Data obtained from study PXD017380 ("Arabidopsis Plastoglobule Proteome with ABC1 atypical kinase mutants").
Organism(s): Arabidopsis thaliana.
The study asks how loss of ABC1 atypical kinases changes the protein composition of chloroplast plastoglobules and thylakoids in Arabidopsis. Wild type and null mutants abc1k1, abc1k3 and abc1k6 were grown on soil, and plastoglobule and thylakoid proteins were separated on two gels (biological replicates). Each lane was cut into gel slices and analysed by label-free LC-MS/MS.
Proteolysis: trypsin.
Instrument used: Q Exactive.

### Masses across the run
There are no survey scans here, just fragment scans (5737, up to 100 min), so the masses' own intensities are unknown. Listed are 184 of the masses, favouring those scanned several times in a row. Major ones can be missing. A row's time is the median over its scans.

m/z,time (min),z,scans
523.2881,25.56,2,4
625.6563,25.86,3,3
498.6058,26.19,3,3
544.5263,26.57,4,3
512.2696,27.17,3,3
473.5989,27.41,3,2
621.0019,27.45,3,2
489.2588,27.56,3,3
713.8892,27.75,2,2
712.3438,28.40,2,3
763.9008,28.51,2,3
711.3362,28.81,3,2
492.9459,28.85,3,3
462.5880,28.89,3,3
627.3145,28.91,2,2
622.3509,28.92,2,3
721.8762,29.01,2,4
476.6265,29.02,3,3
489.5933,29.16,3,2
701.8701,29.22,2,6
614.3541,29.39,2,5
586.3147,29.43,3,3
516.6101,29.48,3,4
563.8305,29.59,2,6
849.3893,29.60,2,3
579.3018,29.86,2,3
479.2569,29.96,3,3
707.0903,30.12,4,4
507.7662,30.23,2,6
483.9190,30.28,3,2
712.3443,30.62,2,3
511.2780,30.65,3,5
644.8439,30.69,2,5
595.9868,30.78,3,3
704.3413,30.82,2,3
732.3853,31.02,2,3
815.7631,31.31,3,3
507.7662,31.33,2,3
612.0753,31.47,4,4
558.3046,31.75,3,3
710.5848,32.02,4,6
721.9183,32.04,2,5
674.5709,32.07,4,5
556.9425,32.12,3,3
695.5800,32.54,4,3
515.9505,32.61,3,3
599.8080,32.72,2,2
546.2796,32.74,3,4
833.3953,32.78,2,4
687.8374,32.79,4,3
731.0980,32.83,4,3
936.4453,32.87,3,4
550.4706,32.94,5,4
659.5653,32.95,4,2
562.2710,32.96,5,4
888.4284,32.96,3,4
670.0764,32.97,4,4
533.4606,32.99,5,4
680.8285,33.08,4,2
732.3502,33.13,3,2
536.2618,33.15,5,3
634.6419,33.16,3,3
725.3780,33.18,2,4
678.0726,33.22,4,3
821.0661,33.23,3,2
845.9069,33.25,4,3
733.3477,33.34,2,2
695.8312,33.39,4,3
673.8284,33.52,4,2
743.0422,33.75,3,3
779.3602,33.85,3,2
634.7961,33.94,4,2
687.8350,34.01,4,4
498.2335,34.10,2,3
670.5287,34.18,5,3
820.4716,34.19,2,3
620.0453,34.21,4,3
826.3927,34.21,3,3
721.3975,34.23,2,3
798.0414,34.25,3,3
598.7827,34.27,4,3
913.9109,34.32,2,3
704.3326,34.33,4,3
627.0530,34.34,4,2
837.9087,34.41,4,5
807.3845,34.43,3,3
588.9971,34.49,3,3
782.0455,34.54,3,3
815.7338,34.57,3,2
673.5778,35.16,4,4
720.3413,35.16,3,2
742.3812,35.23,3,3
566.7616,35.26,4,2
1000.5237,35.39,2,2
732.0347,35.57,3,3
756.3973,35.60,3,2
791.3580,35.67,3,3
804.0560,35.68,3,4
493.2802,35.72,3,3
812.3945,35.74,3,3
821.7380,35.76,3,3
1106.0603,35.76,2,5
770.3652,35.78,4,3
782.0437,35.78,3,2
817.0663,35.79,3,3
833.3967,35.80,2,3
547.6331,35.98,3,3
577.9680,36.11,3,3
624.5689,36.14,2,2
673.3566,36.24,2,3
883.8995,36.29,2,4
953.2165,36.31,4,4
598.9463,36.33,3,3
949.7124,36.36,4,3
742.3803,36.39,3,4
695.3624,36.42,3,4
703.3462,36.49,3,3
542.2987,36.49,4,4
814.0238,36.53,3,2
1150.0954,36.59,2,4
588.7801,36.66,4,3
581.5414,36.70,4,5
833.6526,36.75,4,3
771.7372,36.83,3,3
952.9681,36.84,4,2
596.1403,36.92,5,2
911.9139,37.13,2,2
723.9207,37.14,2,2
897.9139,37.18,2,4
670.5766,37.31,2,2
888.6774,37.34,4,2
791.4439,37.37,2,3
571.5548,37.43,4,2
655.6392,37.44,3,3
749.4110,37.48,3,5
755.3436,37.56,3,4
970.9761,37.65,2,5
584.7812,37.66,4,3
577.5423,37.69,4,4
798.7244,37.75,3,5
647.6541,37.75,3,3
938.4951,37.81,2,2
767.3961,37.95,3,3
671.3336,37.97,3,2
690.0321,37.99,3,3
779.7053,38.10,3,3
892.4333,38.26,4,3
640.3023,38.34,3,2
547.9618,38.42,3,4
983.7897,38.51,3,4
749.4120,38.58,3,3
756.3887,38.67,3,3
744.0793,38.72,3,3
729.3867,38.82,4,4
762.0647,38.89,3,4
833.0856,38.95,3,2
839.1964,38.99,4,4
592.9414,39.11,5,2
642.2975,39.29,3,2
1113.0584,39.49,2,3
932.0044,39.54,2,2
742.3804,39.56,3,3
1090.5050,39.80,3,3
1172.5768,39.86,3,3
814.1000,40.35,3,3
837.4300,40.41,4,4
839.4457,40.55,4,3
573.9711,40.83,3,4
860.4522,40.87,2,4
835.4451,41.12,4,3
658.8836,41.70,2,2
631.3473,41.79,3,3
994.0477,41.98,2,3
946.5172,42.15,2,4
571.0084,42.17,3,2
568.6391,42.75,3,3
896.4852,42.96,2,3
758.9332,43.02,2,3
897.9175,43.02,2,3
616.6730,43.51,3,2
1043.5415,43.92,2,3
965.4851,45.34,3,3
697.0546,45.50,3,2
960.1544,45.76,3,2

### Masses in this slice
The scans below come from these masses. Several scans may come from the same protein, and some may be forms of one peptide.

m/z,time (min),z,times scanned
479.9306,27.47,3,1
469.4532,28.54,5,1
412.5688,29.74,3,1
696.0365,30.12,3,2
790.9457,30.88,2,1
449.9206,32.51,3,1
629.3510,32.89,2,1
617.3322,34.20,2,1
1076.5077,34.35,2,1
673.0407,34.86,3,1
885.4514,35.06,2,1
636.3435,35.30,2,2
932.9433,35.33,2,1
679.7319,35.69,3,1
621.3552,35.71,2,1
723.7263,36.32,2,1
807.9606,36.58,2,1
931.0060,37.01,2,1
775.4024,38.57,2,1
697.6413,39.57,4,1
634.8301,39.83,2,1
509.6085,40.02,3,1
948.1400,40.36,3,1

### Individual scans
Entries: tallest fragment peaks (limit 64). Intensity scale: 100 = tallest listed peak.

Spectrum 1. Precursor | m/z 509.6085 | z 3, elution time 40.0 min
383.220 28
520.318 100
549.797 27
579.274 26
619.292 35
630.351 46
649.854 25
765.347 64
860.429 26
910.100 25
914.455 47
Identified fragments: 520.318 y(4) | 914.455 y(7) | 549.797 y(9)^2 | 649.854 y(11)^2
Suggested sequence: LDSLALLEQPYIK + an aluminium ion in place of three protons (+23.958 Da) (site open)
Reliability: 40%
Source protein: Polyprotein of EF-Ts, chloroplastic (PETs, Q9SZD6), if the peptide is right

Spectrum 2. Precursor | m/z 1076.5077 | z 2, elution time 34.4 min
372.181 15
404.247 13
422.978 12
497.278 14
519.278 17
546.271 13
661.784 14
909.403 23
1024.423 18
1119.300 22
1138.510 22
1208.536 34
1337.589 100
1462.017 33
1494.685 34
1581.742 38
Identified fragments: 1337.589 y(12) | 1208.536 y(11) | 909.403 y(8) | 1024.423 y(9) | 519.278 y(5) | 404.247 y(4)
Suggested sequence: SIIEESGVEAIDM[Oxidation]QDDGTVK
Reliability: 90%
Source protein: Polyribonucleotide nucleotidyltransferase 1, chloroplastic (PNP1, Q8GZQ3)

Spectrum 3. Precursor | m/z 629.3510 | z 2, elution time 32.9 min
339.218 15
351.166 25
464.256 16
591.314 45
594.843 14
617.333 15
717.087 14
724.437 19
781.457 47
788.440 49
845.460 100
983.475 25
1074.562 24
Identified fragments: 845.460 y(8) | 788.440 y(7) | 781.457 y(8)-64 | 351.166 y(3) | 724.437 y(7)-64 | 464.256 y(4)
Suggested sequence: IADIGPNIIM[Oxidation]GK
Reliability: 90%
Source protein: Ribonuclease J (RNJ, Q84W56)

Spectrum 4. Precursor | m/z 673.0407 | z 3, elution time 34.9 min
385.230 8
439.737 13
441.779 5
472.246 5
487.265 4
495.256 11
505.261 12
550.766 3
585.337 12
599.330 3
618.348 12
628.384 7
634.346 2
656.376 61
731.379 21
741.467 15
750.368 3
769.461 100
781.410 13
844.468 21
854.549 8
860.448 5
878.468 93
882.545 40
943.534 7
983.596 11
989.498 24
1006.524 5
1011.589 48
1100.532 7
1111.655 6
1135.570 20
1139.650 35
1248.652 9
Identified fragments: 769.461 b(7) | 878.468 y(7) | 656.376 b(6) | 1011.589 b(9) | 882.545 b(8) | 1139.650 b(10) | 989.498 y(8)-17 | 1135.570 y(9) | 741.467 a(7) | 439.737 y(7)^2 | 781.410 y(6) | 618.348 y(5) | 585.337 b(5) | 505.261 y(4) | 495.256 y(8)-17^2 | 983.596 a(9) | 1248.652 y(10) | 854.549 a(8) | 385.230 b(7)^2 | 628.384 a(6) | 1111.655 a(10) | 472.246 int(IKDD) | 860.448 y(7)-18 | 1006.524 y(8) | 441.779 b(8)^2
Suggested sequence: RLDSLALLEQPYIKDDK
Reliability: 99%
Source protein: Polyprotein of EF-Ts, chloroplastic (PETs, Q9SZD6)

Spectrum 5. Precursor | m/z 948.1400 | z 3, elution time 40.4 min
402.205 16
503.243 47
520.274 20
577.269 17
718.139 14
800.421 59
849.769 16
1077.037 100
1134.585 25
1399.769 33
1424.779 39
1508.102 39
Identified fragments: 1077.037 y(21)^2 | 800.421 y(8) | 503.243 y(5) | 1424.779 y(14) | 577.269 b(5)
Suggested sequence: SNDLFIGFNASDHPESVVLPSLPDGSK
Reliability: 60%
Source protein: Isoamylase 2, chloroplastic (ISA2, Q8L735), if the peptide is right

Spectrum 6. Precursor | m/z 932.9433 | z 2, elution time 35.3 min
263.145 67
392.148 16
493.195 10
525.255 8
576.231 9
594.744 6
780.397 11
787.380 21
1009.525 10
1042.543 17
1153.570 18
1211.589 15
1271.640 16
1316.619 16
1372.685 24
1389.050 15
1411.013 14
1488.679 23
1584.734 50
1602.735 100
Identified fragments: 1602.735 b(15) | 263.145 y(2) | 1584.734 b(15)-18 | 1372.685 y(13) | 1488.679 b(14) | 787.380 y(7) | 1153.570 y(11)-17 | 1042.543 y(10) | 1271.640 y(12) | 1316.619 b(12) | 392.148 b(3) | 493.195 b(4) | 576.231 b(5)-18
Suggested sequence: FDETTTQGVVHTATNPF
Reliability: 99%
Source protein: Polyprotein of EF-Ts, chloroplastic (PETs, Q9SZD6)

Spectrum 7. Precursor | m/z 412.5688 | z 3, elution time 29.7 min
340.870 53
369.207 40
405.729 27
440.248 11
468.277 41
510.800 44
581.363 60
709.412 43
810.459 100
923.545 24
Identified fragments: 810.459 y(7) | 581.363 y(5) | 340.870 y(9)^3 | 510.800 y(9)^2 | 709.412 y(6) | 369.207 y(3) | 405.729 y(7)^2 | 923.545 y(8) | 440.248 int(PLTQ)
Suggested sequence: TNPLTQIVHGR
Reliability: 99%
Source protein: DNA-directed RNA polymerase subunit beta (rpoB, P50546)

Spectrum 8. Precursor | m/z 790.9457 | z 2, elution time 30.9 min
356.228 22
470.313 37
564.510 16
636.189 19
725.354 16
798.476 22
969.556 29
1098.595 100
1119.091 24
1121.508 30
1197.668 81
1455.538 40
Identified fragments: 1098.595 y(10) | 1197.668 y(11) | 470.313 y(4) | 969.556 y(9) | 356.228 y(3)-17
Suggested sequence: LGNVVEGNTQVPVVR
Reliability: 90%
Source protein: Protein TOC75-3, chloroplastic (TOC75-3, Q9STE8)

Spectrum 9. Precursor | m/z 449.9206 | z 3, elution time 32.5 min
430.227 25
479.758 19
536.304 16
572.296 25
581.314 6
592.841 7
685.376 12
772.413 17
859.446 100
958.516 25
Identified fragments: 859.446 b(7) | 958.516 b(8) | 430.227 b(7)^2 | 479.758 b(8)^2
Suggested sequence: SWIWSKAVSVGK
Reliability: 35%
Source protein: C2H2-type domain-containing protein (AXX17_At1g58700, A0A178WQL9), if the peptide is right

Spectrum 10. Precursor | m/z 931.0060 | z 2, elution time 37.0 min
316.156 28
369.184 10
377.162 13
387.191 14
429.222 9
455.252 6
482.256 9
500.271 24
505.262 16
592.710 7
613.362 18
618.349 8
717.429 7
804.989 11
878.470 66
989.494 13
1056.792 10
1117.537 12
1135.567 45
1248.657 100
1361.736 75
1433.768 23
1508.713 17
Compared with scan 4, this peptide measures about 156.10 Da lighter. Shared peaks include scan 4's y(4), y(5), y(7), y(9) and y(10). Moved by the same mass: scan 4's b(6) to 500.271 (b(5) here), b(7) to 613.362 (b(6) here).
Identified fragments: 1248.657 y(10) | 1361.736 y(11) | 878.470 y(7) | 1135.567 y(9) | 316.156 b(3) | 500.271 b(5) | 613.362 b(6) | 505.262 y(4) | 387.191 int(DSLA) | 989.494 y(8)-17 | 377.162 y(3) | 1117.537 y(9)-18 | 482.256 b(5)-18 | 618.349 y(5)
Suggested sequence: LDSLALLEQPYIKDDK
Reliability: 98%
Source protein: Polyprotein of EF-Ts, chloroplastic (PETs, Q9SZD6)

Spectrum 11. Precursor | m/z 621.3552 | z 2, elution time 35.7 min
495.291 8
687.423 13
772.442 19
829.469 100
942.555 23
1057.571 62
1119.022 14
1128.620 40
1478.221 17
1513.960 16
Identified fragments: 829.469 y(8) | 1128.620 y(11) | 942.555 y(9) | 772.442 y(7)
Suggested sequence: IADIGPNIIMGK
Reliability: 90%
Source protein: Ribonuclease J (RNJ, Q84W56)

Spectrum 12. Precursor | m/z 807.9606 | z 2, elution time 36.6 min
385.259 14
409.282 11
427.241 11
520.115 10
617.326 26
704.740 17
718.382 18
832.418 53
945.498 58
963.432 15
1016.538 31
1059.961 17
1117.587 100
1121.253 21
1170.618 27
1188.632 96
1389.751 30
Identified fragments: 1117.587 y(11) | 1188.632 y(12) | 945.498 y(9) | 832.418 y(8) | 1016.538 y(10) | 1170.618 y(12)-18 | 617.326 y(6) | 718.382 y(7) | 409.282 b(4)-18
Suggested sequence: LISIATAINTGQGDLK
Reliability: 90%
Source protein: Ubiquitin-activating enzyme E1 1 (UBA1, P93028)

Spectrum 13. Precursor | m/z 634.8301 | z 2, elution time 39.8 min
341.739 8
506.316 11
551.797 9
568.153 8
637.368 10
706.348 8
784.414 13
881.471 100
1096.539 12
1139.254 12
Identified fragments: 881.471 y(7) | 784.414 y(6) | 506.316 y(4)
Suggested sequence: TATNPFMLAFR
Reliability: 90%
Source protein: Polyprotein of EF-Ts, chloroplastic (PETs, Q9SZD6)

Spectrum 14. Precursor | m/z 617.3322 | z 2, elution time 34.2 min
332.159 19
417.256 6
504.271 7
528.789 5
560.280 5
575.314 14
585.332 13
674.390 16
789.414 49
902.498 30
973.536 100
Identified fragments: 973.536 y(9) | 789.414 y(7) | 902.498 y(8) | 332.159 b(3) | 674.390 y(6) | 575.314 y(5) | 585.332 parent-64^2 | 504.271 y(4) | 560.280 b(5)
Suggested sequence: IM[Oxidation]AIDVASLER
Reliability: 99%
Source protein: Polyribonucleotide nucleotidyltransferase 1, chloroplastic (PNP1, Q8GZQ3)

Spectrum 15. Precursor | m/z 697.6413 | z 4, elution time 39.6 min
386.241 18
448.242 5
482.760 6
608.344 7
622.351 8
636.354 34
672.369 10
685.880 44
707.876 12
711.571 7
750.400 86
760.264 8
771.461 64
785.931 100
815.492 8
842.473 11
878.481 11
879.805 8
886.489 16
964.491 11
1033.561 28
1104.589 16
Identified fragments: 785.931 b(15)^2 | 750.400 b(14)^2 | 771.461 y(7) | 685.880 b(13)^2 | 636.354 b(12)^2 | 1033.561 y(9) | 386.241 y(7)^2 | 1104.589 y(10) | 886.489 y(8) | 964.491 b(9) | 842.473 b(16)^2 | 482.760 b(9)^2 | 448.242 y(4)
Suggested sequence: GVHGEQLSRPPLVEAIAFDPLLAETK
Reliability: 90%
Source protein: Isoamylase 2, chloroplastic (ISA2, Q8L735)

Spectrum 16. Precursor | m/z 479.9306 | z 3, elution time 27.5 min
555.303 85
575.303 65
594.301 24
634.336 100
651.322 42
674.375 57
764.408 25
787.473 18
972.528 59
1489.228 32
Identified fragments: 634.336 y(12)^2 | 555.303 y(10)^2 | 575.303 y(5) | 972.528 y(9) | 674.375 y(6) | 651.322 b(7) | 764.408 b(8)
Suggested sequence: AVSAHNALVAEVEK
Reliability: 90%
Source protein: Uncharacterized protein At5g23890 (At5g23890, Q8H149)

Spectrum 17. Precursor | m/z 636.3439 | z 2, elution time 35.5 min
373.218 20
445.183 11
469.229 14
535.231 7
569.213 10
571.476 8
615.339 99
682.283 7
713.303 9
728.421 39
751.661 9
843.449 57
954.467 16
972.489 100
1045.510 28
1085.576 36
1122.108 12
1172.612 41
Identified fragments: 972.489 y(8) | 615.339 y(5) | 843.449 y(7) | 1172.612 y(10) | 728.421 y(6) | 1085.576 y(9) | 469.229 int(IPEE)
Suggested sequence: VSIEDIPEEIK
Reliability: 99%
Source protein: Polyprotein of EF-Ts, chloroplastic (PETs, Q9SZD6)

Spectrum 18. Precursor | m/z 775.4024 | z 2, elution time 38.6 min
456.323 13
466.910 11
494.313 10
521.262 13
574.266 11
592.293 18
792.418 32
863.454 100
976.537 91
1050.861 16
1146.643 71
Identified fragments: 863.454 y(8) | 976.537 y(9) | 792.418 y(7) | 574.266 b(5)
Suggested sequence: SRSENIALQTSSTR
Reliability: 60%
Source protein: Transcription factor MYB60 (MYB60, Q8GYP5), if the peptide is right

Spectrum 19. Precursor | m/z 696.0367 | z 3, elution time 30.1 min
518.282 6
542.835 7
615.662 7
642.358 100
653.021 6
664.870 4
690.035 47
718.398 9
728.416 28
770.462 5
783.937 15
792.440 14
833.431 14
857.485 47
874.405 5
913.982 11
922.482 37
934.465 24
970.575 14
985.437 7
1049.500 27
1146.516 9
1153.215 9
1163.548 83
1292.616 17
Identified fragments: 642.358 y(5) | 857.485 y(7) | 690.035 parent-18^3 | 922.482 y(15)^2 | 728.416 y(12)^2 | 783.937 y(13)-17^2 | 970.575 y(8) | 792.440 y(13)^2 | 913.982 y(15)-17^2 | 985.437 b(8)-18 | 653.021 y(16)^3 | 770.462 y(6)
Suggested sequence: EIEMQKEDLLSKPEQIR
Reliability: 90%
Source protein: Polyprotein of EF-Ts, chloroplastic (PETs, Q9SZD6)

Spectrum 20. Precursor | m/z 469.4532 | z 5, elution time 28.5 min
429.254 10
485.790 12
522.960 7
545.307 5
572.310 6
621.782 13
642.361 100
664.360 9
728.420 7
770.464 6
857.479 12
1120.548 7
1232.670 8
Compared with scan 19, the neutral mass is about 257.14 Da heavier. Shared peaks include scan 19's y(5), y(6), y(7) and y(12)^2.
Identified fragments: 642.361 y(5) | 621.782 b(10)-18^2 | 485.790 y(8)^2 | 857.479 y(7) | 429.254 y(7)^2 | 664.360 y(11)^2 | 728.420 y(12)^2 | 770.464 y(6) | 572.310 y(14)^3 | 545.307 y(4)
Suggested sequence: EKEIEMQKEDLLSKPEQIR
Reliability: 90%
Source protein: Polyprotein of EF-Ts, chloroplastic (PETs, Q9SZD6)

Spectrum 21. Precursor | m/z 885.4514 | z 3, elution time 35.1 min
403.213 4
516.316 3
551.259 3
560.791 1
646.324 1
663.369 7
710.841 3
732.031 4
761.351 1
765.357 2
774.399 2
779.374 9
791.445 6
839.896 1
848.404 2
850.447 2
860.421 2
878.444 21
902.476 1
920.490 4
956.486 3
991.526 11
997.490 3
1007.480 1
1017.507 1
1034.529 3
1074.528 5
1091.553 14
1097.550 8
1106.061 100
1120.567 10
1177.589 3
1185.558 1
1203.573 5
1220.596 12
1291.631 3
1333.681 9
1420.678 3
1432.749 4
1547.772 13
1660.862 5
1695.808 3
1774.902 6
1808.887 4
Identified fragments: nothing assigned
Suggested sequence: unassigned

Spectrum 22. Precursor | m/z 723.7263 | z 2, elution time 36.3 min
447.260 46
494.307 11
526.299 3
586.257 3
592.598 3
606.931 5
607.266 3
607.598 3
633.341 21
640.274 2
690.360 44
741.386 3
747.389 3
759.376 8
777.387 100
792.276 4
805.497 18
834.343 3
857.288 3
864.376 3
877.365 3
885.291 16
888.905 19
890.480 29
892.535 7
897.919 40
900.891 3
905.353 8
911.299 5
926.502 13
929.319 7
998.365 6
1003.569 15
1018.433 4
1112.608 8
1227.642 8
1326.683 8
Identified fragments: nothing assigned
Suggested sequence: no reliable match

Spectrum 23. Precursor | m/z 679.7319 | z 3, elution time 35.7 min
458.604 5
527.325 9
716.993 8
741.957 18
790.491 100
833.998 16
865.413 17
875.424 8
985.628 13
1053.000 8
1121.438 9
Identified fragments: 790.491 y(15)^2 | 741.957 y(14)^2 | 833.998 y(16)^2 | 985.628 y(9) | 527.325 y(4)-17
Suggested sequence: EAVASPPTTVVSAALVKQLR
Reliability: 60%
Source protein: Polyprotein of EF-Ts, chloroplastic (PETs, Q9SZD6), if the peptide is right

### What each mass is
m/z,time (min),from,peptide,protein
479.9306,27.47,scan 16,AVSAHNALVAEVEK,Uncharacterized protein At5g23890 (Q8H149)
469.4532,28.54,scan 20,EKEIEMQKEDLLSKPEQIR,PETs
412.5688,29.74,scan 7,TNPLTQIVHGR,rpoB
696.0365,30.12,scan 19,EIEMQKEDLLSKPEQIR,PETs
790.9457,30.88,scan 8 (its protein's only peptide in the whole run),LGNVVEGNTQVPVVR,TOC75-3 (rests on one peptide)
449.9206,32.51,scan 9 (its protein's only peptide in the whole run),SWIWSKAVSVGK (only a guess),"C2H2-type domain-containing protein (A0A178WQL9), if the peptide is right (rests on one peptide)"
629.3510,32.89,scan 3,IADIGPNIIM[Oxidation]GK,RNJ
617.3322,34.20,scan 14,IM[Oxidation]AIDVASLER,PNP1
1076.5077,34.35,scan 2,SIIEESGVEAIDM[Oxidation]QDDGTVK,PNP1
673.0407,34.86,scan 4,RLDSLALLEQPYIKDDK,PETs
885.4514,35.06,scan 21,unassigned,-
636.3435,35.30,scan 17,VSIEDIPEEIK,PETs
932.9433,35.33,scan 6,FDETTTQGVVHTATNPF,PETs
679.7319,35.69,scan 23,EAVASPPTTVVSAALVKQLR (uncertain),"PETs, if the peptide is right"
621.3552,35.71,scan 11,IADIGPNIIMGK,RNJ
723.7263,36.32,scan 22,unassigned,-
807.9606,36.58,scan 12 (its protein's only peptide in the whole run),LISIATAINTGQGDLK,UBA1 (rests on one peptide)
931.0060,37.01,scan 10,LDSLALLEQPYIKDDK,PETs
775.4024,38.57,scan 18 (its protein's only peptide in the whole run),SRSENIALQTSSTR (uncertain),"MYB60, if the peptide is right (rests on one peptide)"
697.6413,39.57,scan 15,GVHGEQLSRPPLVEAIAFDPLLAETK,ISA2
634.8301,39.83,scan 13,TATNPFMLAFR,PETs
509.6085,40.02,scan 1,"LDSLALLEQPYIK plus an aluminium ion in place of three protons (+23.958 Da), site not determined (only a guess)","PETs, if the peptide is right"
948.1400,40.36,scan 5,SNDLFIGFNASDHPESVVLPSLPDGSK (uncertain),"ISA2, if the peptide is right"

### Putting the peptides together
- Scans 2 and 14: 2 peptides of Polyribonucleotide nucleotidyltransferase 1, chloroplastic (PNP1, Q8GZQ3). These scans cover residues 717-747 of its 922 residues.
- Scans 4, 6, 10, 13, 17, 19 and 20: 7 peptides of Polyprotein of EF-Ts, chloroplastic (PETs, Q9SZD6). These scans cover residues 325-346, 638-656, 667-683 and 863-873 of its 953 residues. Scans 1 and 23 may belong here too.